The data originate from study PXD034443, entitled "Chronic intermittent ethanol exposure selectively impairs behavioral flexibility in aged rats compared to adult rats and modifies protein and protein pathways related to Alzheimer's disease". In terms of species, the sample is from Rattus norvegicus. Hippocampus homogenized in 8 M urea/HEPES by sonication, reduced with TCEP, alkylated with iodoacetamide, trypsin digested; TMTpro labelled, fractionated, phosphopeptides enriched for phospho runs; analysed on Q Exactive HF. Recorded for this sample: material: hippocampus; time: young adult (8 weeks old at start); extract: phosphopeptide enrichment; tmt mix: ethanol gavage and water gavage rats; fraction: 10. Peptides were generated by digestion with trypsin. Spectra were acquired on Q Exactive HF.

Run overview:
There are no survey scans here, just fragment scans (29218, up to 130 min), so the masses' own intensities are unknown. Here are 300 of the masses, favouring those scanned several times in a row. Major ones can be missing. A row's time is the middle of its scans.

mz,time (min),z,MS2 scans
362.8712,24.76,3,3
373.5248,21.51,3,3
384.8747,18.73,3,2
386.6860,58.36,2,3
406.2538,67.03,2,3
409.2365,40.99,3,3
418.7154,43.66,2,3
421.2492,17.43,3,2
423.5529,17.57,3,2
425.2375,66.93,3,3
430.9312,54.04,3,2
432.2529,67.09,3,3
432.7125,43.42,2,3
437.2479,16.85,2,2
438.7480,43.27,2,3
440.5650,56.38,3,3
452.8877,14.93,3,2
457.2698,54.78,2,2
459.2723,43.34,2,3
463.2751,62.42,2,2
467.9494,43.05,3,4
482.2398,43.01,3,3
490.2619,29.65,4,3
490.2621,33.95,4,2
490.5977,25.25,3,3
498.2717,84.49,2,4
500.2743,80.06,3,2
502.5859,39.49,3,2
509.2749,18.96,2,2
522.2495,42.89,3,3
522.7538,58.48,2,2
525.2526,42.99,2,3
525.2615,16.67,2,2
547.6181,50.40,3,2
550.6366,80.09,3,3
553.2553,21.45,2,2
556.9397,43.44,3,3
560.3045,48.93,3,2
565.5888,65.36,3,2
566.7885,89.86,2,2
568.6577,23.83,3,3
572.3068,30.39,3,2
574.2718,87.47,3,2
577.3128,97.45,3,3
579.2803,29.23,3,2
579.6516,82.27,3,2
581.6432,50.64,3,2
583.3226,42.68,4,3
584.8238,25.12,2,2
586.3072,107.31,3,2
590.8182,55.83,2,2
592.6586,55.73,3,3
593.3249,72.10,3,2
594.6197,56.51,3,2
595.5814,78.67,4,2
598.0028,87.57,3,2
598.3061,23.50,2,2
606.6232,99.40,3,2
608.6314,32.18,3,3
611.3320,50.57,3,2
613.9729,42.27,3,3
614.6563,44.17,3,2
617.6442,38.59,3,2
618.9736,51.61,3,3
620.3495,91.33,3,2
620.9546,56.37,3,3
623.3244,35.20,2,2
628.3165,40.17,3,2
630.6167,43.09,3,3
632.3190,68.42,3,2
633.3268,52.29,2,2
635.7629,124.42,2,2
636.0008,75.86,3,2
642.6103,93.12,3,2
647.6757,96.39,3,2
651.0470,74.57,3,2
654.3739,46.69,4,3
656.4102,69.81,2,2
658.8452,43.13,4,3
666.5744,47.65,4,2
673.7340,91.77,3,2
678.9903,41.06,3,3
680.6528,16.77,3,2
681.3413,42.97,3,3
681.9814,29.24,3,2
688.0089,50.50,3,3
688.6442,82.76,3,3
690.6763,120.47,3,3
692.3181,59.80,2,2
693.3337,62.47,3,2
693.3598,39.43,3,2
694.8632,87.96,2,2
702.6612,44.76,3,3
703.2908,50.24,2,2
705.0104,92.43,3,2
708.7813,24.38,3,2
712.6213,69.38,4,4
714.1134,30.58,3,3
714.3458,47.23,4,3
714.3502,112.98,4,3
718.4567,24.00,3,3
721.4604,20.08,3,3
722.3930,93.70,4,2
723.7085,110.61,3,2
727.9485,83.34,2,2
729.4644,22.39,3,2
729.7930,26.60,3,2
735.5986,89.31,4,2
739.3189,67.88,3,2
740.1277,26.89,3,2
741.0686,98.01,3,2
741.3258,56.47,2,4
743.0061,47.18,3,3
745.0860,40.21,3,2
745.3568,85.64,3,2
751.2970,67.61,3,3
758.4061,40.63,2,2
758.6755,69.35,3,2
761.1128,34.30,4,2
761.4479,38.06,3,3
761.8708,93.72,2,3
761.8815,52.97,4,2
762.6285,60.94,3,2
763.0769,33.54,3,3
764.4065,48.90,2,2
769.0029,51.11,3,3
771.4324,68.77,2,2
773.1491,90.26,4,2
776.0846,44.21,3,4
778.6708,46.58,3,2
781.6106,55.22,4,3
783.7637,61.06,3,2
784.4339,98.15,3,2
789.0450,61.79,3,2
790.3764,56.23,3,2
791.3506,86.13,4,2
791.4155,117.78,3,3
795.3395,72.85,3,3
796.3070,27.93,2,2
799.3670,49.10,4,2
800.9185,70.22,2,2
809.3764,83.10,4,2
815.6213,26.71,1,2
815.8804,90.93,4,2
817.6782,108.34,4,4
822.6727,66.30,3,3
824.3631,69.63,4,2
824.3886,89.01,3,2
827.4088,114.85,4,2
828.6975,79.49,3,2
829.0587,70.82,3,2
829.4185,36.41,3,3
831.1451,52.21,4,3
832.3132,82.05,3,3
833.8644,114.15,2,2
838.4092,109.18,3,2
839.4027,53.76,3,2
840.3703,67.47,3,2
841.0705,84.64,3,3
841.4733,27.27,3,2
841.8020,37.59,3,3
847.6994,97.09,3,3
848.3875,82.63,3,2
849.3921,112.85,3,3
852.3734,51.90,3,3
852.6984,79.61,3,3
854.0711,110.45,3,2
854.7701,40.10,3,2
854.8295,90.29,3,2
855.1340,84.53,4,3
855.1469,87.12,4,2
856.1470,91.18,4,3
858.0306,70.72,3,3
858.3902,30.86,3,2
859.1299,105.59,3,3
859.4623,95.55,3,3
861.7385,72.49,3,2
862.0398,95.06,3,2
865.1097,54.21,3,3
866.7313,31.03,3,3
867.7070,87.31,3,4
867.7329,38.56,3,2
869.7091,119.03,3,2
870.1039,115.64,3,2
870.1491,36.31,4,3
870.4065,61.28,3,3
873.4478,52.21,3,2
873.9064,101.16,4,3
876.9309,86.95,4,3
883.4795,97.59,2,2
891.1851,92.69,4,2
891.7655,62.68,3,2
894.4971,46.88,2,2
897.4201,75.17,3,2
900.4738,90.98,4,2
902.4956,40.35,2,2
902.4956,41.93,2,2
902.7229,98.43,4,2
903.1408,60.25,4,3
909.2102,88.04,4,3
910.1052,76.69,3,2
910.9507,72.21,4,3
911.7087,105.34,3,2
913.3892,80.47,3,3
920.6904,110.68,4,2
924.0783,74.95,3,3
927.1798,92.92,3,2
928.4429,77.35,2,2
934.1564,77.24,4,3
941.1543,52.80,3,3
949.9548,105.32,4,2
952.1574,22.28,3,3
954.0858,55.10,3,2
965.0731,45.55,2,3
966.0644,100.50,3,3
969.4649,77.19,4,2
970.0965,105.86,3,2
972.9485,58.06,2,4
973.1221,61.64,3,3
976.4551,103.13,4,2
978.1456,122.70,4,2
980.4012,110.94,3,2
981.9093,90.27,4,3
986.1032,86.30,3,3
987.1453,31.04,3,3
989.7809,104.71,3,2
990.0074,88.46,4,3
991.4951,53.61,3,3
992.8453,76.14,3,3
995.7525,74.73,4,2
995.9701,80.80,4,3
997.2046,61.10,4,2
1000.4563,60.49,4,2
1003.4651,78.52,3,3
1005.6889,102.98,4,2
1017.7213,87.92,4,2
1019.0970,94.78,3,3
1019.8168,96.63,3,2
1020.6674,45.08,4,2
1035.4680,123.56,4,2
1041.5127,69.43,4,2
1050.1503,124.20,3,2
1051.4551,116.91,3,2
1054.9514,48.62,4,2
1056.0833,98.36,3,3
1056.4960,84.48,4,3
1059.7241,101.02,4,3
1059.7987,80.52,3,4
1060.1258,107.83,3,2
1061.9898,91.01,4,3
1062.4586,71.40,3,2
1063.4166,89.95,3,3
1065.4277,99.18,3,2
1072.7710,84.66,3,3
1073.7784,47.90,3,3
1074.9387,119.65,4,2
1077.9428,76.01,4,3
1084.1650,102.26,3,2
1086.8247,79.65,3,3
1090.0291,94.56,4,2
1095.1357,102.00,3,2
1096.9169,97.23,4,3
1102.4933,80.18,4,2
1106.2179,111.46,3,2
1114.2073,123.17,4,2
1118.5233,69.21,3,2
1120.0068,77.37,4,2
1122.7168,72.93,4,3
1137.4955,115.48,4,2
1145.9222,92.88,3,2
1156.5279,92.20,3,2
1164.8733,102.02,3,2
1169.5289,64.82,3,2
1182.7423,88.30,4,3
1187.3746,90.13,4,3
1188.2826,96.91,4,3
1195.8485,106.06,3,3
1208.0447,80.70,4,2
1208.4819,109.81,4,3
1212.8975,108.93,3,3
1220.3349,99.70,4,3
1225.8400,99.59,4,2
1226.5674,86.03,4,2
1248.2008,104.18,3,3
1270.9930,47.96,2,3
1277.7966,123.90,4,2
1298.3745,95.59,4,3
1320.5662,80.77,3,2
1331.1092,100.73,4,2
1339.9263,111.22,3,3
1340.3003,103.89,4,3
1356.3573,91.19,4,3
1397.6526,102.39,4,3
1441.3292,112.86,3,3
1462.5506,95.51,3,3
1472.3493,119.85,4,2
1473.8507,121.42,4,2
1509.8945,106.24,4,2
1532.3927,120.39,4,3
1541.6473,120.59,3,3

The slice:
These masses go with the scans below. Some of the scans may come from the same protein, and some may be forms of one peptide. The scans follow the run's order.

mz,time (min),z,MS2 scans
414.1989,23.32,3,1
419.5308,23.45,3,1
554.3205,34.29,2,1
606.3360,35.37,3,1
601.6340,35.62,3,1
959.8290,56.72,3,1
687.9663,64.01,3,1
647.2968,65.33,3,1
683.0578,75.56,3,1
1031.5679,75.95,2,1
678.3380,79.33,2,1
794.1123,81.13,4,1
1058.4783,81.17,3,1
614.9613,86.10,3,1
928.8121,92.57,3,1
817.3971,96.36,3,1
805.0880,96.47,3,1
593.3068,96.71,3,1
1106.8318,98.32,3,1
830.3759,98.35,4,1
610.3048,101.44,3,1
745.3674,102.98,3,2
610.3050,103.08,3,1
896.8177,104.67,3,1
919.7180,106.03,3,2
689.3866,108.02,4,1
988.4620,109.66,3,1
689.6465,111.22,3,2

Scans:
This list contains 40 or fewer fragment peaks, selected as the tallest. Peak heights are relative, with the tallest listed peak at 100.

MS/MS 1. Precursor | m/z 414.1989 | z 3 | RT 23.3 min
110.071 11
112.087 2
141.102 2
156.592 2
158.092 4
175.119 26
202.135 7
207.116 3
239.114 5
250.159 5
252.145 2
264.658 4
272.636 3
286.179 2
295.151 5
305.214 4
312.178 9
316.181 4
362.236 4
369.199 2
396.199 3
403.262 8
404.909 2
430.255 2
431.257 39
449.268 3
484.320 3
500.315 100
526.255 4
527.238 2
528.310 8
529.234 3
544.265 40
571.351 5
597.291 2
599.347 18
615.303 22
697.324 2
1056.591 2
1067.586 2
Annotated peaks: 175.119 -> y1, 312.178 -> y2, 156.592 -> y2²⁺, 207.116 -> y3²⁺, 544.265 -> y4, 272.636 -> y4²⁺, 615.303 -> y5, 362.236 -> b1, 529.234 -> b2, 697.324 -> b4, 158.092 -> y1-NH3, 295.151 -> y2-NH3, 396.199 -> y3-NH3, 526.255 -> y4-H2O, 527.238 -> y4-NH3, 597.291 -> y5-H2O, 431.257 -> b2-H3PO4, 528.310 -> b3-H3PO4, 599.347 -> b4-H3PO4, 239.114 -> int TH, 110.071 -> immonium H, 112.087 -> immonium R-NH3, 305.214 -> whole tag
Best match: [TMTpro]-GS[Phospho]PAMTHR - 99%
Protein: Isoform 3 of Electrogenic sodium bicarbonate cotransporter 1 (Slc4a4, Q9JI66-3) (or a close relative)

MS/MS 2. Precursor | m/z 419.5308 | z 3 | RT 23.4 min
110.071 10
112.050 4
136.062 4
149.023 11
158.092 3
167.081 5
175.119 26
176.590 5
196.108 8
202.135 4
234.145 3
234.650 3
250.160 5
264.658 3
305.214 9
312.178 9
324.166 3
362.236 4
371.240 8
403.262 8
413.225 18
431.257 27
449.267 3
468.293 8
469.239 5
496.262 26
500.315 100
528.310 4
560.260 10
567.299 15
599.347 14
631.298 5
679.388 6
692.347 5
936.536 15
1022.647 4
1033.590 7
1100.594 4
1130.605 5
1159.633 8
Compared with scan 1, the neutral mass is about 16.00 Da heavier. The peaks in common include that scan's b1, y1 and y2. Shifted by that mass: scan 1's y4 to 560.260, y5 to 631.298.
Annotated peaks: 175.119 -> y1, 312.178 -> y2, 413.225 -> y3, 560.260 -> y4, 631.298 -> y5, 362.236 -> b1, 158.092 -> y1-NH3, 496.262 -> y4-CH4SO, 567.299 -> y5-CH4SO, 431.257 -> b2-H3PO4, 528.310 -> b3-H3PO4, 599.347 -> b4-H3PO4, 110.071 -> immonium H, 305.214 -> whole tag
Best match: [TMTpro]-GS[Phospho]PAM[Oxidation]THR - 99%
Protein: Isoform 3 of Electrogenic sodium bicarbonate cotransporter 1 (Slc4a4, Q9JI66-3) (or a close relative)

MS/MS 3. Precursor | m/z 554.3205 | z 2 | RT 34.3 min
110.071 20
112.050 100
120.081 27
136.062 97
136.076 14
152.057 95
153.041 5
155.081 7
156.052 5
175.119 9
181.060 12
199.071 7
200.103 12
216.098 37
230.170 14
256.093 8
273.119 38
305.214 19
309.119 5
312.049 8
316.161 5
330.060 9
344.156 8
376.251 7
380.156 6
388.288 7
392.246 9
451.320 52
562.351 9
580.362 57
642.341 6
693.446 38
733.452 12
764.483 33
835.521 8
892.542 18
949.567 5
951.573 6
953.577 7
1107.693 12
Annotated peaks: 451.320 -> y1, 580.362 -> y2, 693.446 -> y3, 764.483 -> y4, 835.521 -> y5, 892.542 -> y6, 216.098 -> b2, 273.119 -> b3, 344.156 -> b4, 562.351 -> y2-H2O, 199.071 -> b2-NH3, 256.093 -> b3-NH3, 316.161 -> a4, 200.103 -> int GAA, 305.214 -> whole tag
Best match: SQGAALEK[TMTpro] - 99%
Protein: Malate dehydrogenase, cytoplasmic (Mdh1, O88989)

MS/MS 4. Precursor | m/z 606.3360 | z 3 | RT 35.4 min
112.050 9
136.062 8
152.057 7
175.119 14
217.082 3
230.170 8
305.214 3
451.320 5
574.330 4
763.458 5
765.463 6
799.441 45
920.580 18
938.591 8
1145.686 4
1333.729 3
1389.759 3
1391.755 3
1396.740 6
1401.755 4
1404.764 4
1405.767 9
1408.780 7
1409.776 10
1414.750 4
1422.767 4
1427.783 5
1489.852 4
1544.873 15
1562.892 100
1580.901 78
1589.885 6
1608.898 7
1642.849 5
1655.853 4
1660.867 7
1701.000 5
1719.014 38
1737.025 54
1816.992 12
Annotated peaks: 175.119 -> y1, 574.330 -> y5, 799.441 -> y7, 1642.849 -> b10, 920.580 -> b4-H3PO4, 1145.686 -> b6-H3PO4, 1816.992 -> prec, 305.214 -> whole tag
Best match: [TMTpro]-GK[TMTpro]GS[Phospho]PQAQTVR - 90%
Protein: Potassium voltage-gated channel subfamily KQT member 2 (Kcnq2, O88943)

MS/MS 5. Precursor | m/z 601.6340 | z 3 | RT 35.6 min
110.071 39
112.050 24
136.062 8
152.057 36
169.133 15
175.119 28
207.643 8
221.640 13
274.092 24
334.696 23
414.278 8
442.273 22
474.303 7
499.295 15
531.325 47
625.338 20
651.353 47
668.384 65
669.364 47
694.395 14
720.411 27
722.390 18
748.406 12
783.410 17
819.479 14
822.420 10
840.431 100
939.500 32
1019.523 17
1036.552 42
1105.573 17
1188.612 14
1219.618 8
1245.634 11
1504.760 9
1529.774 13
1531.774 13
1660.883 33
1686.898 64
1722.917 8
Annotated peaks: 175.119 -> y1, 474.303 -> y4, 531.325 -> y5, 668.384 -> y6, 334.696 -> y6²⁺, 783.410 -> y7, 840.431 -> y8, 939.500 -> y9, 1036.552 -> y10, 442.273 -> b1, 221.640 -> b1²⁺, 499.295 -> b2, 651.353 -> y6-NH3, 822.420 -> y8-H2O, 1019.523 -> y10-NH3, 1105.573 -> y11-H3PO4, 669.364 -> b4-H3PO4, 414.278 -> a1, 110.071 -> immonium H
Best match: [TMTpro]-HGTS[Phospho]PVGDHGSLVR - 98%
Protein: Potassium voltage-gated channel subfamily KQT member 2 (Kcnq2, O88943)

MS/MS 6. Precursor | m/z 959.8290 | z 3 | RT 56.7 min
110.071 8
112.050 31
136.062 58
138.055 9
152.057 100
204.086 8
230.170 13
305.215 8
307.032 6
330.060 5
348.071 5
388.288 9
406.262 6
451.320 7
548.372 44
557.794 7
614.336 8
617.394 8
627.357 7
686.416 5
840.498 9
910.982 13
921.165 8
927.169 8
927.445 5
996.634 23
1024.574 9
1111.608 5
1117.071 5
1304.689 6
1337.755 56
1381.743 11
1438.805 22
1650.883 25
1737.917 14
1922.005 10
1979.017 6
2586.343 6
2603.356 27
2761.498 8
Annotated peaks: 451.320 -> y1, 548.372 -> y2, 406.262 -> b1, 996.634 -> b4, 1337.755 -> b7, 1438.805 -> b8, 1650.883 -> b10, 1737.917 -> b11, 1922.005 -> b13, 1979.017 -> b14, 617.394 -> y3-H3PO4, 927.169 -> prec-H3PO4³⁺, 305.215 -> whole tag
Best match: [TMTpro]-TASK[TMTpro]PEDTPDSPSGPSS[Phospho]PK[TMTpro] - 90% or [TMTpro]-TASK[TMTpro]PEDTPDSPSGPS[Phospho]SPK[TMTpro] - 5%
Protein: Capping protein regulator and myosin 1 linker 1 (Carmil1, A0A8I6A2B1)

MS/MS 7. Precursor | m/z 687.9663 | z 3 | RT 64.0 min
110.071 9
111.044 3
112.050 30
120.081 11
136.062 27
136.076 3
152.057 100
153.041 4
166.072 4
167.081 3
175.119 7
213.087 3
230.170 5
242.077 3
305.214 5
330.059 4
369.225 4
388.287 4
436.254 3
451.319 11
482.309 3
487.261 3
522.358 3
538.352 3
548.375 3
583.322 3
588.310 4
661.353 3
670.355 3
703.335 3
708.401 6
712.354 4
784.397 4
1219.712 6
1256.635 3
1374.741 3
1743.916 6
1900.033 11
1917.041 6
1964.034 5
Annotated peaks: 175.119 -> y1, 436.254 -> b1, 583.322 -> b2, 670.355 -> b3, 784.397 -> b4, 110.071 -> immonium H, 120.081 -> immonium F, 305.214 -> whole tag
Best match: [TMTpro]-MFSNPDNGS[Phospho]PAM[Oxidation]THR - 80% or [TMTpro]-MFSNPDNGSPAM[Oxidation]T[Phospho]HR - 10%
Protein: Isoform 3 of Electrogenic sodium bicarbonate cotransporter 1 (Slc4a4, Q9JI66-3) (or a close relative)

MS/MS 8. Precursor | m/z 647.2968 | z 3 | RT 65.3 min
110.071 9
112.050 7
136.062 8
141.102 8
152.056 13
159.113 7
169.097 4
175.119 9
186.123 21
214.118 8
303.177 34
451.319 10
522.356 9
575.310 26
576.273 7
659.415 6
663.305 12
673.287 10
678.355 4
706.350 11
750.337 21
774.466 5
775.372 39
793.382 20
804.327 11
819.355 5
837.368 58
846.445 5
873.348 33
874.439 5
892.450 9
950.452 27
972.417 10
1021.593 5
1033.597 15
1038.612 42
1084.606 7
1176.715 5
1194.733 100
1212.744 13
Annotated peaks: 175.119 -> y1, 303.177 -> y2, 576.273 -> y5, 663.305 -> y6, 750.337 -> y7, 837.368 -> y8, 950.452 -> y9, 673.287 -> b4, 804.327 -> b5, 819.355 -> y8-H2O, 575.310 -> b4-H3PO4, 706.350 -> b5-H3PO4, 793.382 -> b6-H3PO4, 873.348 -> b6-H2O, 892.450 -> b7-H3PO4, 972.417 -> b7-H2O
Best match: [TMTpro]-SGS[Phospho]GMSVISSSSADQR - 55% or [TMTpro]-S[Phospho]GSGMSVISSSSADQR - 40%
Protein: Intersectin-1 (Itsn1, Q9WVE9)

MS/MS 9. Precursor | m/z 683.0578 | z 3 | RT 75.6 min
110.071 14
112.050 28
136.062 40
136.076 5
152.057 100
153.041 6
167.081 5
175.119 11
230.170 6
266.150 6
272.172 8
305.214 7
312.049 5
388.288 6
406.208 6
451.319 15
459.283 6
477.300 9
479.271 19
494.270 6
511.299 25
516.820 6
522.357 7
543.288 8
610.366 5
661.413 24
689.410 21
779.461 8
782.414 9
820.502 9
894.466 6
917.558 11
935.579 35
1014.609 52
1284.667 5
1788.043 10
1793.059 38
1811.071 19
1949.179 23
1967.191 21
Annotated peaks: 175.119 -> y1, 511.299 -> y5, 610.366 -> y6, 820.502 -> y8, 917.558 -> y9, 459.283 -> y9²⁺, 1014.609 -> y10, 494.270 -> y5-NH3, 935.579 -> b3-H3PO4, 516.820 -> b4-H3PO4²⁺, 266.150 -> int PPA, 305.214 -> whole tag
Best match: [TMTpro]-K[TMTpro]ES[Phospho]PPPLVPPAAR - 99%
Protein: Methylosome protein WDR77 (Wdr77, Q4QR85)

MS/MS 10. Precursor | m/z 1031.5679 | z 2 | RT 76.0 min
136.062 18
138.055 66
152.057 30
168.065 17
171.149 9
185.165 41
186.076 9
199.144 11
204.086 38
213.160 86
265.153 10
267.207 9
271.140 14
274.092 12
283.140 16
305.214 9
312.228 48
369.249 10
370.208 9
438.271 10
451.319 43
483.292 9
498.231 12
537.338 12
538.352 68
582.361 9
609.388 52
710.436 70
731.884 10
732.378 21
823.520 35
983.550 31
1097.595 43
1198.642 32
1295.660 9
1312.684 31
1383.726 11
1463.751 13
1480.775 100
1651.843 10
Annotated peaks: 451.319 -> y1, 538.352 -> y2, 609.388 -> y3, 710.436 -> y4, 823.520 -> y5, 983.550 -> y6, 1097.595 -> y7, 1198.642 -> y8, 1312.684 -> y9, 1383.726 -> y10, 1480.775 -> y11, 1651.843 -> y13, 213.160 -> b2, 312.228 -> b3, 582.361 -> b6, 1295.660 -> y9-NH3, 1463.751 -> y11-NH3, 731.884 -> y11-H2O²⁺, 732.378 -> y11-NH3²⁺, 185.165 -> a2, 171.149 -> int VV-CO, 199.144 -> int VV, 271.140 -> int VGN, 283.140 -> int NPA, 369.249 -> int IVVG, 370.208 -> int VVGN, 498.231 -> int PANTN, 305.214 -> whole tag
Best match: VIVVGNPANTNC[Carbamidomethyl]LTASK[TMTpro] - 99%
Protein: Malate dehydrogenase, cytoplasmic (Mdh1, O88989)

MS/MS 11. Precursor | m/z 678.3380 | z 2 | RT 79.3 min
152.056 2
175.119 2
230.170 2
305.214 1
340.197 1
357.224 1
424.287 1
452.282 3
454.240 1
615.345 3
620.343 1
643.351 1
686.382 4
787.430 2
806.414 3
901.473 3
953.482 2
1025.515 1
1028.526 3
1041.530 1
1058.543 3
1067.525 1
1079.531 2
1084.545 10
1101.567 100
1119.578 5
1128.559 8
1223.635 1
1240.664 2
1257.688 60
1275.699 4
Annotated peaks: 175.119 -> y1, 452.282 -> b1, 615.345 -> b2, 686.382 -> b3, 787.430 -> b4, 901.473 -> b5, 357.224 -> y3-H3PO4, 643.351 -> y6-H3PO4, 806.414 -> y7-H3PO4, 424.287 -> a1, 305.214 -> whole tag
Best match: [TMTpro]-FYATNLS[Phospho]R - 90%
Protein: Potassium voltage-gated channel subfamily KQT member 2 (Kcnq2, O88943)

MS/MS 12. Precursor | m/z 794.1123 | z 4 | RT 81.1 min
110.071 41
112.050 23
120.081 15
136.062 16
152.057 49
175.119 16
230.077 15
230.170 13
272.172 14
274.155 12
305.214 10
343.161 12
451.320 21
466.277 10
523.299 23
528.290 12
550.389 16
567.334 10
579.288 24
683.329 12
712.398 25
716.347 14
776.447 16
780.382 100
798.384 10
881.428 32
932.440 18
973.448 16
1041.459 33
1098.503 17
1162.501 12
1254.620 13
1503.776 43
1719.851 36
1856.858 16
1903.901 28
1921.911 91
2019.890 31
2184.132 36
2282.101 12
Annotated peaks: 175.119 -> y1, 272.172 -> y2, 466.277 -> y4, 523.299 -> y5, 683.329 -> y6, 780.382 -> y7, 881.428 -> y8, 1041.459 -> y9, 567.334 -> b7²⁺, 2019.890 -> b15, 1503.776 -> b11-H3PO4, 1719.851 -> b13-H3PO4, 1921.911 -> b15-H3PO4, 305.214 -> whole tag
Best match: [TMTpro]-VRPYIAEGES[Phospho]DTDSDLC[Carbamidomethyl]TPC[Carbamidomethyl]GPPPR - 80% or [TMTpro]-VRPYIAEGESDT[Phospho]DSDLC[Carbamidomethyl]TPC[Carbamidomethyl]GPPPR - 10% or [TMTpro]-VRPYIAEGESDTDS[Phospho]DLC[Carbamidomethyl]TPC[Carbamidomethyl]GPPPR - 5%
Protein: Potassium voltage-gated channel subfamily KQT member 2 (Kcnq2, O88943)

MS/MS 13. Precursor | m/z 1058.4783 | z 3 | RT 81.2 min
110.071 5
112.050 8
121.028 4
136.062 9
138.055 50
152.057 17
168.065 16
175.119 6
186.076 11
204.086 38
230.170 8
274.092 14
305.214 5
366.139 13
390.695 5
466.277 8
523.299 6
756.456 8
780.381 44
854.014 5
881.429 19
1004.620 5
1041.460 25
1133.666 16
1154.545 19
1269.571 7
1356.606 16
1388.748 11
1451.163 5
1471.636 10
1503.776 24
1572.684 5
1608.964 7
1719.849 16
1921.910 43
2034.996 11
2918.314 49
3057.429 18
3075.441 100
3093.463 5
Annotated peaks: 175.119 -> y1, 466.277 -> y4, 523.299 -> y5, 780.381 -> y7, 390.695 -> y7²⁺, 881.429 -> y8, 1041.460 -> y9, 1154.545 -> y10, 1269.571 -> y11, 1356.606 -> y12, 1471.636 -> y13, 1572.684 -> y14, 1004.620 -> b6, 1133.666 -> b7, 1388.748 -> b10-H3PO4, 1503.776 -> b11-H3PO4, 1719.849 -> b13-H3PO4, 1921.910 -> b15-H3PO4, 2034.996 -> b16-H3PO4, 1451.163 -> b24-H3PO4²⁺, 305.214 -> whole tag
Best match: [TMTpro]-VRPYIAEGES[Phospho]DTDSDLC[Carbamidomethyl]TPC[Carbamidomethyl]GPPPR - 98%
Protein: Potassium voltage-gated channel subfamily KQT member 2 (Kcnq2, O88943)

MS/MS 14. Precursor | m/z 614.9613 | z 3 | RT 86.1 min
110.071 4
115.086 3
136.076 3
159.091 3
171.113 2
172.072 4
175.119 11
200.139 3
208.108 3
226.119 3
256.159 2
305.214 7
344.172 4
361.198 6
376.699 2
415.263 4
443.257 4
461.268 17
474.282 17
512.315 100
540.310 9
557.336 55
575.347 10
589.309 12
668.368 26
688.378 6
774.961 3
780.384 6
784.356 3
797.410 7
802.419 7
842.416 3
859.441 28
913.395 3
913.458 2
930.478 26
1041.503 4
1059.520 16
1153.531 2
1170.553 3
Annotated peaks: 175.119 -> y1, 361.198 -> y2, 474.282 -> y3, 589.309 -> y4, 688.378 -> y5, 802.419 -> y6, 859.441 -> y7, 930.478 -> y8, 1059.520 -> y9, 784.356 -> b4, 913.395 -> b5, 344.172 -> y2-NH3, 842.416 -> y7-NH3, 913.458 -> y8-NH3, 1041.503 -> y9-H2O, 1170.553 -> y10-NH3, 461.268 -> b2-H3PO4, 159.091 -> immonium W, 305.214 -> whole tag
Best match: [TMTpro]-SS[Phospho]PQEAGNVDIWR - 85% or [TMTpro]-S[Phospho]SPQEAGNVDIWR - 15%
Protein: Cdc42 effector protein 2 (Cdc42ep2, Q5PQP4)

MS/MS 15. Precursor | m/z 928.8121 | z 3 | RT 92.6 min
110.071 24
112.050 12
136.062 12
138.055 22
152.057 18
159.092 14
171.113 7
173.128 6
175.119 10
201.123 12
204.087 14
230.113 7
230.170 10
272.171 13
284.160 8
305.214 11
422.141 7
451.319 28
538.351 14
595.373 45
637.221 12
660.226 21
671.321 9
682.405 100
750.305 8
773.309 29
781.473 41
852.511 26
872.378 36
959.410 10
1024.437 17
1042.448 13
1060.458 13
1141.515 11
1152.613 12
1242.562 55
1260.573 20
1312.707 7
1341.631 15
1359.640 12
Annotated peaks: 451.319 -> y1, 538.351 -> y2, 595.373 -> y3, 682.405 -> y4, 781.473 -> y5, 852.511 -> y6, 1312.707 -> y11, 660.226 -> b5, 773.309 -> b6, 872.378 -> b7, 959.410 -> b8, 1060.458 -> b9, 1260.573 -> b11, 1359.640 -> b12, 1042.448 -> b9-H2O, 1141.515 -> b10-H2O, 1242.562 -> b11-H2O, 1341.631 -> b12-H2O, 671.321 -> b12-H2O²⁺, 171.113 -> int AV, 173.128 -> int TV-CO, 201.123 -> int TV, 230.113 -> int TQ, 110.071 -> immonium H, 305.214 -> whole tag
Best match: YEHDDIVSTVTVLSSGTQAVSGSK[TMTpro] - 99%
Protein: Methylosome protein WDR77 (Wdr77, Q4QR85)

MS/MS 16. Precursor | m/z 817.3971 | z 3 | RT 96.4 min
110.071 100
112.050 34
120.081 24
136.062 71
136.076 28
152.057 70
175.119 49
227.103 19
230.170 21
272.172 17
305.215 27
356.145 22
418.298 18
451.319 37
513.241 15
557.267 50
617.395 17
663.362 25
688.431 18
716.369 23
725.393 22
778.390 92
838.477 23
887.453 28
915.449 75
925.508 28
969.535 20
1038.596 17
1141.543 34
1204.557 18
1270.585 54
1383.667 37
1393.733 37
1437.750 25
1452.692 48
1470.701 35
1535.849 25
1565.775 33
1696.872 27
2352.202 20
Annotated peaks: 175.119 -> y1, 663.362 -> b4, 778.390 -> b5, 915.449 -> b6, 1141.543 -> b8, 1270.585 -> b9, 1383.667 -> b10, 1470.701 -> b11, 1696.872 -> b13, 557.267 -> y5-H3PO4, 969.535 -> y9-H3PO4, 1437.750 -> y13-H3PO4, 1452.692 -> b11-H2O, 1565.775 -> b12-H2O, 887.453 -> a6, 227.103 -> int PE, 356.145 -> int PEE, 110.071 -> immonium H, 305.215 -> whole tag
Best match: [TMTpro]-SGVDDHPEELSLLVPTS[Phospho]DR - 55% or [TMTpro]-SGVDDHPEELSLLVPT[Phospho]SDR - 40%
Protein: Dysbindin domain-containing protein 2 (Dbndd2, A0ABK0LCG8)

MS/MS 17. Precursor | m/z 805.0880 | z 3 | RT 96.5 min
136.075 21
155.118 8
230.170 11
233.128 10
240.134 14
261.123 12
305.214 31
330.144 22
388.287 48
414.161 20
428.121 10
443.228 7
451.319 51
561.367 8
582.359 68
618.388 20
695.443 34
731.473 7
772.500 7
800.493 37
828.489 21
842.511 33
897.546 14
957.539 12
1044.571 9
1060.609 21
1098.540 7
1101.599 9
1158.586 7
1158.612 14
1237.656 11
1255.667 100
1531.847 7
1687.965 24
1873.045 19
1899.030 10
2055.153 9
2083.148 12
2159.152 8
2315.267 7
Annotated peaks: no ion series assigned
Best match: no reliable match

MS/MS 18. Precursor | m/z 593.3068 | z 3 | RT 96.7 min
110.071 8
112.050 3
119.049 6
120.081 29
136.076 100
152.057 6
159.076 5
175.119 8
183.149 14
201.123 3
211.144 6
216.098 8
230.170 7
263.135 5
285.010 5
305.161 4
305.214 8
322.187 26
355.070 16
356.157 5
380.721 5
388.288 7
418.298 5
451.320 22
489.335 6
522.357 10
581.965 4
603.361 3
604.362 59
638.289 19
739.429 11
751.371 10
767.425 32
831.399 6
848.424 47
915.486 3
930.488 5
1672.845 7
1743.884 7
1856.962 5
Annotated peaks: 175.119 -> y1, 322.187 -> y2, 638.289 -> y5, 751.371 -> y6, 848.424 -> y7, 418.298 -> b1, 489.335 -> b2, 604.362 -> b3, 767.425 -> b4, 930.488 -> b5, 305.161 -> y2-NH3, 831.399 -> y7-NH3, 739.429 -> a4, 183.149 -> int PI-CO, 211.144 -> int PI, 120.081 -> immonium F, 136.076 -> immonium Y, 305.214 -> whole tag
Best match: [TMTpro]-LADYYPINSDFR - 99%
Protein: Isoform 3 of Electrogenic sodium bicarbonate cotransporter 1 (Slc4a4, Q9JI66-3) (or a close relative)

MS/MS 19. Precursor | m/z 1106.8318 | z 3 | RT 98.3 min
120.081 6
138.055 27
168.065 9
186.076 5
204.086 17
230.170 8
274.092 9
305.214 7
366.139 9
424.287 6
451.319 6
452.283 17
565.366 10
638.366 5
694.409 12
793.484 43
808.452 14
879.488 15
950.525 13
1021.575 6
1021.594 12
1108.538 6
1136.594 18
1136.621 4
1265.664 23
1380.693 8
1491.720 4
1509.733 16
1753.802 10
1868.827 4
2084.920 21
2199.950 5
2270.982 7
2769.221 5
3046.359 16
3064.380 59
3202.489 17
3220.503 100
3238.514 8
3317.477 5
Annotated peaks: 451.319 -> y1, 793.484 -> y4, 1021.594 -> y6, 1136.621 -> y7, 1265.664 -> y8, 1380.693 -> y9, 1509.733 -> y10, 1753.802 -> y12, 1868.827 -> y13, 452.283 -> b1, 565.366 -> b2, 694.409 -> b3, 808.452 -> b4, 879.488 -> b5, 950.525 -> b6, 1136.594 -> b8, 1491.720 -> y10-H2O, 2270.982 -> y17-H3PO4, 2769.221 -> y22-H3PO4, 424.287 -> a1, 120.081 -> immonium F, 305.214 -> whole tag
Best match: [TMTpro]-FLENAAADFS[Phospho]DEDEDEDIDGREK[TMTpro] - 99%
Protein: Striatin (Strn, P70483)

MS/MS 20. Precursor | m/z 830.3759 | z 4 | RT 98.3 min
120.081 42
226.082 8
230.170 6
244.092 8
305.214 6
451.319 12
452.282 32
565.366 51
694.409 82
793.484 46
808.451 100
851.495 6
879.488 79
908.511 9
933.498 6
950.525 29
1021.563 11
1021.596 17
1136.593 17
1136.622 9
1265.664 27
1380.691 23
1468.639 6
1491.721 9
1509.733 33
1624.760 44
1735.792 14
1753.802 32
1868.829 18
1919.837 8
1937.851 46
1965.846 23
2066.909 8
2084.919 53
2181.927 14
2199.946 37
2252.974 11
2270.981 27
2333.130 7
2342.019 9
Same neutral mass as scan 19, at another charge and at about the same time. Recurring here: scan 19's y4, y6, y7, y8, y9, y10, y12 and y13.
Annotated peaks: 451.319 -> y1, 793.484 -> y4, 908.511 -> y5, 1021.596 -> y6, 1136.622 -> y7, 1265.664 -> y8, 1380.691 -> y9, 1509.733 -> y10, 1624.760 -> y11, 1753.802 -> y12, 1868.829 -> y13, 452.282 -> b1, 565.366 -> b2, 694.409 -> b3, 808.451 -> b4, 879.488 -> b5, 950.525 -> b6, 1021.563 -> b7, 1136.593 -> b8, 1491.721 -> y10-H2O, 1735.792 -> y12-H2O, 1937.851 -> y14-H3PO4, 2270.981 -> y17-H3PO4, 2342.019 -> y18-H3PO4, 933.498 -> b6-NH3, 851.495 -> a5, 226.082 -> int EN-H2O, 244.092 -> int EN, 120.081 -> immonium F, 305.214 -> whole tag
Best match: [TMTpro]-FLENAAADFS[Phospho]DEDEDEDIDGREK[TMTpro] - 99%
Protein: Striatin (Strn, P70483)

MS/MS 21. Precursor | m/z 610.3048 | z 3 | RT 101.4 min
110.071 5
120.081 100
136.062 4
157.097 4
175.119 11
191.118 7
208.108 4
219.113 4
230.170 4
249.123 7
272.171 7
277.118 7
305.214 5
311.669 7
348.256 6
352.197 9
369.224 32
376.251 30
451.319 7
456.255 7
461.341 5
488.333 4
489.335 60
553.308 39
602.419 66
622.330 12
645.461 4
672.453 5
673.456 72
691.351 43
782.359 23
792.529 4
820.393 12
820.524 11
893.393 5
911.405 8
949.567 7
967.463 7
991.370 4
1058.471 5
Annotated peaks: 175.119 -> y1, 272.171 -> y2, 369.224 -> y3, 456.255 -> y4, 553.308 -> y5, 376.251 -> b1, 489.335 -> b2, 602.419 -> b3, 673.456 -> b4, 820.524 -> b5, 949.567 -> b6, 352.197 -> y3-NH3, 622.330 -> y6-H3PO4, 311.669 -> y6-H3PO4²⁺, 782.359 -> y7-H3PO4, 911.405 -> y8-H3PO4, 991.370 -> y8-H2O, 1058.471 -> y9-H3PO4, 348.256 -> a1, 461.341 -> a2, 645.461 -> a4, 792.529 -> a5, 191.118 -> int AF-CO, 219.113 -> int AF, 249.123 -> int FE-CO, 277.118 -> int FE, 120.081 -> immonium F, 305.214 -> whole tag
Best match: [TMTpro]-AILAFEC[Carbamidomethyl]S[Phospho]PSPPR - 99%
Protein: XK-related protein 4 (Xkr4, Q5GH59)

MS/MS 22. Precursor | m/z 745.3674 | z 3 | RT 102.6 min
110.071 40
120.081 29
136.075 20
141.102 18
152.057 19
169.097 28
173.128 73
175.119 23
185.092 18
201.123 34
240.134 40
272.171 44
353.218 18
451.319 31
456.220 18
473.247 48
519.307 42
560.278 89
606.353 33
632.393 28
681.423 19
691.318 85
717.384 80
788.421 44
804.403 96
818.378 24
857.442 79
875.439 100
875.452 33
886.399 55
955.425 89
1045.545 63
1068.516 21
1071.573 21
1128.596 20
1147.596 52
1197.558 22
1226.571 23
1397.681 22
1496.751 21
Annotated peaks: 175.119 -> y1, 473.247 -> y4, 560.278 -> y5, 691.318 -> y6, 804.403 -> y7, 875.439 -> y8, 1045.545 -> y10, 886.399 -> b5, 456.220 -> y4-NH3, 717.384 -> b4-H3PO4, 788.421 -> b5-H3PO4, 875.452 -> b6-H3PO4, 955.425 -> b6-H2O, 1226.571 -> b9-H2O, 173.128 -> int SL-CO, 185.092 -> int SP, 201.123 -> int SL
Best match: [TMTpro]-SQS[Phospho]QASLTGLALMSPSNR at M+2 - 70% or [TMTpro]-S[Phospho]QSQASLTGLALMSPSNR at M+2 - 20%
Protein: Cingulin (Cgn, A0ABK0LBY8)

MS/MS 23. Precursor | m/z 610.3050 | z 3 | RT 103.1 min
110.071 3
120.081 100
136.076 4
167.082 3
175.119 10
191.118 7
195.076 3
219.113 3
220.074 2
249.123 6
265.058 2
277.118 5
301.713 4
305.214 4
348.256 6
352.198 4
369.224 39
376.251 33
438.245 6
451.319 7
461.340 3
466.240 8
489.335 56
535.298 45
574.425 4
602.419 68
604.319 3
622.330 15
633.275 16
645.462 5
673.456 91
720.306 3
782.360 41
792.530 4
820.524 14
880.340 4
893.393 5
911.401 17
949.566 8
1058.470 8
Same precursor as scan 21, but 2 min later. A modification may sit on another residue here, which would move the fragments between the two sites. Shared peaks include that scan's b1, b2, b3, b4, b5, b6, y1 and y3.
Annotated peaks: 175.119 -> y1, 369.224 -> y3, 633.275 -> y5, 720.306 -> y6, 880.340 -> y7, 376.251 -> b1, 489.335 -> b2, 602.419 -> b3, 673.456 -> b4, 820.524 -> b5, 949.566 -> b6, 352.198 -> y3-NH3, 438.245 -> y4-H3PO4, 535.298 -> y5-H3PO4, 622.330 -> y6-H3PO4, 782.360 -> y7-H3PO4, 911.401 -> y8-H3PO4, 1058.470 -> y9-H3PO4, 348.256 -> a1, 461.340 -> a2, 574.425 -> a3, 645.462 -> a4, 792.530 -> a5, 191.118 -> int AF-CO, 219.113 -> int AF, 249.123 -> int FE-CO, 265.058 -> int PS[Phospho], 277.118 -> int FE, 120.081 -> immonium F, 305.214 -> whole tag
Best match: [TMTpro]-AILAFEC[Carbamidomethyl]SPS[Phospho]PPR - 99%
Protein: XK-related protein 4 (Xkr4, Q5GH59)

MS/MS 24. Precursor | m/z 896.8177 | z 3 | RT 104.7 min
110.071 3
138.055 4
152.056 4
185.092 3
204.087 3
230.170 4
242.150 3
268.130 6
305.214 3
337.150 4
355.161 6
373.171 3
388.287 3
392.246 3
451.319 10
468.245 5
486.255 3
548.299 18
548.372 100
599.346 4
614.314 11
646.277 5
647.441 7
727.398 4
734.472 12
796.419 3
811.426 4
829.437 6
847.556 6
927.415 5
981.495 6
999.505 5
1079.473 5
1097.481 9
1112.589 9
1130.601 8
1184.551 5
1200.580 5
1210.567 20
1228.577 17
Annotated peaks: 451.319 -> y1, 548.372 -> y2, 647.441 -> y3, 734.472 -> y4, 847.556 -> y5, 392.246 -> b1, 646.277 -> b3, 927.415 -> b6, 1228.577 -> b9, 548.299 -> b3-H3PO4, 829.437 -> b6-H3PO4, 1097.481 -> b8-H2O, 1130.601 -> b9-H3PO4, 1210.567 -> b9-H2O, 1200.580 -> a9, 185.092 -> int PS, 242.150 -> int LQ, 373.171 -> int PSST, 486.255 -> int PSSTI, 614.314 -> int PSTSLQ, 305.214 -> whole tag
Best match: [TMTpro]-SSS[Phospho]PPSSTIPSTSLQLSVPK[TMTpro] - 70% or [TMTpro]-SS[Phospho]SPPSSTIPSTSLQLSVPK[TMTpro] - 15%
Protein: Zinc finger protein 280C (Zfp280c, A0A8I6B2J6)

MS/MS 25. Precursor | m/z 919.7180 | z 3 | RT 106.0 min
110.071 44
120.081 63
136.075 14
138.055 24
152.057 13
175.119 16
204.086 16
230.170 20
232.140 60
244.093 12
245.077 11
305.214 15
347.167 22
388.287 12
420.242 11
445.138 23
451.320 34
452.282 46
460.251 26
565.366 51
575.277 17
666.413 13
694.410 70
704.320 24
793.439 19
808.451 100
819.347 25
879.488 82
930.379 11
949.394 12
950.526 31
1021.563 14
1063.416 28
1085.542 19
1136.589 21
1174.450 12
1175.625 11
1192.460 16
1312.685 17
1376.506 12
Relative to scan 19, the neutral mass is about 561.34 Da lighter. Recurring here: scan 19's b1, b2, b3, b4, b5, b6 and b8. Moved by the same mass: that scan's y4 to 232.140 (y2 here), y6 to 460.251 (y4 here), y7 to 575.277 (y5 here), y8 to 704.320 (y6 here), y9 to 819.347 (y7 here).
Annotated peaks: 175.119 -> y1, 232.140 -> y2, 347.167 -> y3, 460.251 -> y4, 575.277 -> y5, 704.320 -> y6, 819.347 -> y7, 1063.416 -> y9, 1192.460 -> y10, 452.282 -> b1, 565.366 -> b2, 694.410 -> b3, 808.451 -> b4, 879.488 -> b5, 950.526 -> b6, 1021.563 -> b7, 1136.589 -> b8, 930.379 -> y8-H2O, 1174.450 -> y10-H2O, 1376.506 -> y12-H3PO4, 666.413 -> a3, 244.093 -> int EN, 245.077 -> int DE, 120.081 -> immonium F, 305.214 -> whole tag
Best match: [TMTpro]-FLENAAADFS[Phospho]DEDEDEDIDGR - 99%
Protein: Striatin (Strn, P70483)

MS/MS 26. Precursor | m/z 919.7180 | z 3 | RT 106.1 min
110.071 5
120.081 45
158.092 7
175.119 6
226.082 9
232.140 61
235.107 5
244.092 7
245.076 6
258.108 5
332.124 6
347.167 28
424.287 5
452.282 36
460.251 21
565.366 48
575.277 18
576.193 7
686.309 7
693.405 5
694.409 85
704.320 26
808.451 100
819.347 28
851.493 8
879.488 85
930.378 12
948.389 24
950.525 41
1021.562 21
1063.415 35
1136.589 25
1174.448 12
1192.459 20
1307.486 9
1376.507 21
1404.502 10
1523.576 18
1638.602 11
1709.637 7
Same precursor as scan 25 and at about the same time. The peaks in common include that scan's y2, y3, y4, y5, y6, y7, y9 and y10.
Annotated peaks: 175.119 -> y1, 232.140 -> y2, 347.167 -> y3, 460.251 -> y4, 575.277 -> y5, 704.320 -> y6, 819.347 -> y7, 948.389 -> y8, 1063.415 -> y9, 1192.459 -> y10, 1307.486 -> y11, 452.282 -> b1, 565.366 -> b2, 694.409 -> b3, 808.451 -> b4, 879.488 -> b5, 950.525 -> b6, 1021.562 -> b7, 1136.589 -> b8, 158.092 -> y1-NH3, 686.309 -> y6-H2O, 930.378 -> y8-H2O, 1174.448 -> y10-H2O, 1376.507 -> y12-H3PO4, 1523.576 -> y13-H3PO4, 1638.602 -> y14-H3PO4, 1709.637 -> y15-H3PO4, 424.287 -> a1, 851.493 -> a5, 226.082 -> int EN-H2O, 244.092 -> int EN, 245.076 -> int DE, 258.108 -> int AAD, 120.081 -> immonium F
Best match: [TMTpro]-FLENAAADFS[Phospho]DEDEDEDIDGR - 99%
Protein: Striatin (Strn, P70483)

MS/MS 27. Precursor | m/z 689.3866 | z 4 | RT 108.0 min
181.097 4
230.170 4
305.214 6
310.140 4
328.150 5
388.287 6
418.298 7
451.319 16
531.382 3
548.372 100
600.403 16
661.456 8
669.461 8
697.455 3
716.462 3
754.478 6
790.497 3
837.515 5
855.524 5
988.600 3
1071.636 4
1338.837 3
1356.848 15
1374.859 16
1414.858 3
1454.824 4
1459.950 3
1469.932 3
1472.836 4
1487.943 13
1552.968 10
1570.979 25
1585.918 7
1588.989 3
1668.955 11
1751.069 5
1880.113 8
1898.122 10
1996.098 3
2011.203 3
Annotated peaks: 451.319 -> y1, 548.372 -> y2, 661.456 -> y3, 790.497 -> y4, 988.600 -> y6, 418.298 -> b1, 531.382 -> b2, 1472.836 -> b8, 1585.918 -> b9, 1071.636 -> y7-H3PO4, 600.403 -> b3-H3PO4, 697.455 -> b4-H3PO4, 754.478 -> b5-H3PO4, 855.524 -> b6-H3PO4, 1374.859 -> b8-H3PO4, 1454.824 -> b8-H2O, 1487.943 -> b9-H3PO4, 1668.955 -> b10-H3PO4, 1996.098 -> b13-H3PO4, 310.140 -> int PTE-H2O, 328.150 -> int PTE, 305.214 -> whole tag
Best match: [TMTpro]-LLS[Phospho]PGTSK[TMTpro]IT[Phospho]PTELPK[TMTpro] - 95%
Protein: Intersectin-1 (Itsn1, Q9WVE9)

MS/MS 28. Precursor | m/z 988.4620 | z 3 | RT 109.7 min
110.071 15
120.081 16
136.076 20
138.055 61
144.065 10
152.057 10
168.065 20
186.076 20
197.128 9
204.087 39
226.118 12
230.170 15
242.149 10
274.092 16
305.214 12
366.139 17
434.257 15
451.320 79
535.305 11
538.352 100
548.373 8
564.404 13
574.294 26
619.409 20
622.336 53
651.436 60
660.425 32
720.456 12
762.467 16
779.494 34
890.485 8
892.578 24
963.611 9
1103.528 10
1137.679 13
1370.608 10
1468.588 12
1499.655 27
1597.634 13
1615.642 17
Annotated peaks: 451.320 -> y1, 538.352 -> y2, 651.436 -> y3, 779.494 -> y4, 892.578 -> y5, 963.611 -> y6, 1137.679 -> y8, 434.257 -> b1, 535.305 -> b2, 622.336 -> b3, 762.467 -> y4-NH3, 1103.528 -> b8-H3PO4, 1615.642 -> b12-H3PO4, 242.149 -> int LQ, 305.214 -> whole tag
Best match: [TMTpro]-ETSPS[Phospho]SNNS[Phospho]SEELSSALQLSK[TMTpro] - 25% or [TMTpro]-ETSPS[Phospho]SNNSS[Phospho]EELSSALQLSK[TMTpro] - 25% or [TMTpro]-ETSPSS[Phospho]NNSS[Phospho]EELSSALQLSK[TMTpro] - 15% or [TMTpro]-ETSPSS[Phospho]NNS[Phospho]SEELSSALQLSK[TMTpro] - 15%
Protein: N-terminal EF-hand calcium-binding protein 1 (Necab1, Q9ESB5)

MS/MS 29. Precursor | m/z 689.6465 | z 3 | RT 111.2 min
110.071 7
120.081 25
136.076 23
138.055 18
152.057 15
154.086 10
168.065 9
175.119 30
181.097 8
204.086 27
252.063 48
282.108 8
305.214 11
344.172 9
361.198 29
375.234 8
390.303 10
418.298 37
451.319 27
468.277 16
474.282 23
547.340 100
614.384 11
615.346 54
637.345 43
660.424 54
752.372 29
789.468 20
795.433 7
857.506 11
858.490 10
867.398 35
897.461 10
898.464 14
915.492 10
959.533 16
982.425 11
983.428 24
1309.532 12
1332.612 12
Annotated peaks: 175.119 -> y1, 361.198 -> y2, 474.282 -> y3, 637.345 -> y4, 752.372 -> y5, 867.398 -> y6, 982.425 -> y7, 418.298 -> b1, 547.340 -> b2, 660.424 -> b3, 789.468 -> b4, 344.172 -> y2-NH3, 1309.532 -> y10-H3PO4, 858.490 -> b5-H3PO4, 1332.612 -> b9-H3PO4, 390.303 -> a1, 136.076 -> immonium Y, 305.214 -> whole tag
Best match: [TMTpro]-IELES[Phospho]EDN[Deamidated]DYLWR - 90%
Protein: Isoform 3 of Electrogenic sodium bicarbonate cotransporter 1 (Slc4a4, Q9JI66-3) (or a close relative)

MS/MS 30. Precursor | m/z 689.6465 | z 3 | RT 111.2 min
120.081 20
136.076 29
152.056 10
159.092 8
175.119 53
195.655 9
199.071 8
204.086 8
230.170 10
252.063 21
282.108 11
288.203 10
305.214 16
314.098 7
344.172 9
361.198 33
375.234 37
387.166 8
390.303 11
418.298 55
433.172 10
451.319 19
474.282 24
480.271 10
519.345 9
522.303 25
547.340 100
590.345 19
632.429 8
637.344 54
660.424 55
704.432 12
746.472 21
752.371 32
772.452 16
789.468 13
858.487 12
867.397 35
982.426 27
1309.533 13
The same precursor as scan 29 and at about the same time. Shared peaks include that scan's b4, y1, y2, y3, y4, y5, y6 and y7.
Annotated peaks: 175.119 -> y1, 361.198 -> y2, 474.282 -> y3, 637.344 -> y4, 752.371 -> y5, 867.397 -> y6, 982.426 -> y7, 418.298 -> b1, 547.340 -> b2, 660.424 -> b3, 789.468 -> b4, 344.172 -> y2-NH3, 1309.533 -> y10-H3PO4, 858.487 -> b5-H3PO4, 390.303 -> a1, 519.345 -> a2, 632.429 -> a3, 136.076 -> immonium Y, 159.092 -> immonium W, 305.214 -> whole tag
Best match: [TMTpro]-IELES[Phospho]EDN[Deamidated]DYLWR - 90%
Protein: Isoform 3 of Electrogenic sodium bicarbonate cotransporter 1 (Slc4a4, Q9JI66-3) (or a close relative)

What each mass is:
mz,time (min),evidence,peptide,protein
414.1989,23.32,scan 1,[TMTpro]-GS[Phospho]PAMTHR,Slc4a4 (or a close relative)
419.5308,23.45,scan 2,[TMTpro]-GS[Phospho]PAM[Oxidation]THR,Slc4a4 (or a close relative)
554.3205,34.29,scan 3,SQGAALEK[TMTpro],Mdh1
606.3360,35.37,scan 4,[TMTpro]-GK[TMTpro]GS[Phospho]PQAQTVR,Kcnq2
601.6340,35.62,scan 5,[TMTpro]-HGTS[Phospho]PVGDHGSLVR,Kcnq2
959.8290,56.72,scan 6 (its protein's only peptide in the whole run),[TMTpro]-TASK[TMTpro]PEDTPDSPSGPSS[Phospho]PK[TMTpro] (site uncertain),Carmil1 (rests on one peptide)
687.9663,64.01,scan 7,[TMTpro]-MFSNPDNGS[Phospho]PAM[Oxidation]THR (site uncertain),Slc4a4 (or a close relative)
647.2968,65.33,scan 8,[TMTpro]-SGS[Phospho]GMSVISSSSADQR (site uncertain),Itsn1
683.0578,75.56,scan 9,[TMTpro]-K[TMTpro]ES[Phospho]PPPLVPPAAR,Wdr77
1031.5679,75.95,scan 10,VIVVGNPANTNC[Carbamidomethyl]LTASK[TMTpro],Mdh1
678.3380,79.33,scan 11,[TMTpro]-FYATNLS[Phospho]R,Kcnq2
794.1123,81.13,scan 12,[TMTpro]-VRPYIAEGES[Phospho]DTDSDLC[Carbamidomethyl]TPC[Carbamidomethyl]GPPPR (site uncertain),Kcnq2
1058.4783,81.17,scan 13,[TMTpro]-VRPYIAEGES[Phospho]DTDSDLC[Carbamidomethyl]TPC[Carbamidomethyl]GPPPR,Kcnq2
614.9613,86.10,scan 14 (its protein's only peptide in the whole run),[TMTpro]-SS[Phospho]PQEAGNVDIWR (site uncertain),Cdc42ep2 (rests on one peptide)
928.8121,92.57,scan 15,YEHDDIVSTVTVLSSGTQAVSGSK[TMTpro],Wdr77
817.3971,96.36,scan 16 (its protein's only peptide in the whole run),[TMTpro]-SGVDDHPEELSLLVPTS[Phospho]DR (site uncertain),Dbndd2 (rests on one peptide)
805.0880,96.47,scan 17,not assigned,-
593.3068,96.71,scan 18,[TMTpro]-LADYYPINSDFR,Slc4a4 (or a close relative)
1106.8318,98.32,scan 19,[TMTpro]-FLENAAADFS[Phospho]DEDEDEDIDGREK[TMTpro],Strn
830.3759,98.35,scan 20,[TMTpro]-FLENAAADFS[Phospho]DEDEDEDIDGREK[TMTpro],Strn
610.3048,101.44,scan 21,[TMTpro]-AILAFEC[Carbamidomethyl]S[Phospho]PSPPR,Xkr4
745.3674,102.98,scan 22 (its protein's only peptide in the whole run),[TMTpro]-SQS[Phospho]QASLTGLALMSPSNR at M+2 (site uncertain),Cgn (rests on one peptide)
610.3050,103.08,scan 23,[TMTpro]-AILAFEC[Carbamidomethyl]SPS[Phospho]PPR,Xkr4
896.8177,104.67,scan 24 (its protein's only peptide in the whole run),[TMTpro]-SSS[Phospho]PPSSTIPSTSLQLSVPK[TMTpro] (site uncertain),Zfp280c (rests on one peptide)
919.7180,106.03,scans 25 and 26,[TMTpro]-FLENAAADFS[Phospho]DEDEDEDIDGR,Strn
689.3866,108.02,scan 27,[TMTpro]-LLS[Phospho]PGTSK[TMTpro]IT[Phospho]PTELPK[TMTpro],Itsn1
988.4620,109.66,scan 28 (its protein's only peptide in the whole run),[TMTpro]-ETSPS[Phospho]SNNS[Phospho]SEELSSALQLSK[TMTpro] (site uncertain),Necab1 (rests on one peptide)
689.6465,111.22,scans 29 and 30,[TMTpro]-IELES[Phospho]EDN[Deamidated]DYLWR,Slc4a4 (or a close relative)

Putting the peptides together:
- Scans 1, 2, 7, 18, 29 and 30: 4 peptides of Isoform 3 of Electrogenic sodium bicarbonate cotransporter 1 (Slc4a4, Q9JI66-3). These scans cover residues 237-251, 607-618 and 1074-1086 of its 1094 residues. Each could also come from a close relative.
- Scans 3 and 10: 2 peptides of Malate dehydrogenase, cytoplasmic (Mdh1, O88989). These scans cover residues 111-118 and 126-142 of its 334 residues.
- Scans 4, 5, 11, 12 and 13: 4 peptides of Potassium voltage-gated channel subfamily KQT member 2 (Kcnq2, O88943). These scans cover residues 346-353, 436-446, 708-721 and 810-834 of its 852 residues.
- Scans 8 and 27: 2 peptides of Intersectin-1 (Itsn1, Q9WVE9). These scans cover residues 313-328 and 1127-1142 of its 1713 residues.
- Scans 9 and 15: 2 peptides of Methylosome protein WDR77 (Wdr77, Q4QR85). These scans cover residues 3-15 and 122-145 of its 342 residues.
- Scans 19, 20, 25 and 26: 2 peptides of Striatin (Strn, P70483). These scans cover residues 236-258 of its 780 residues.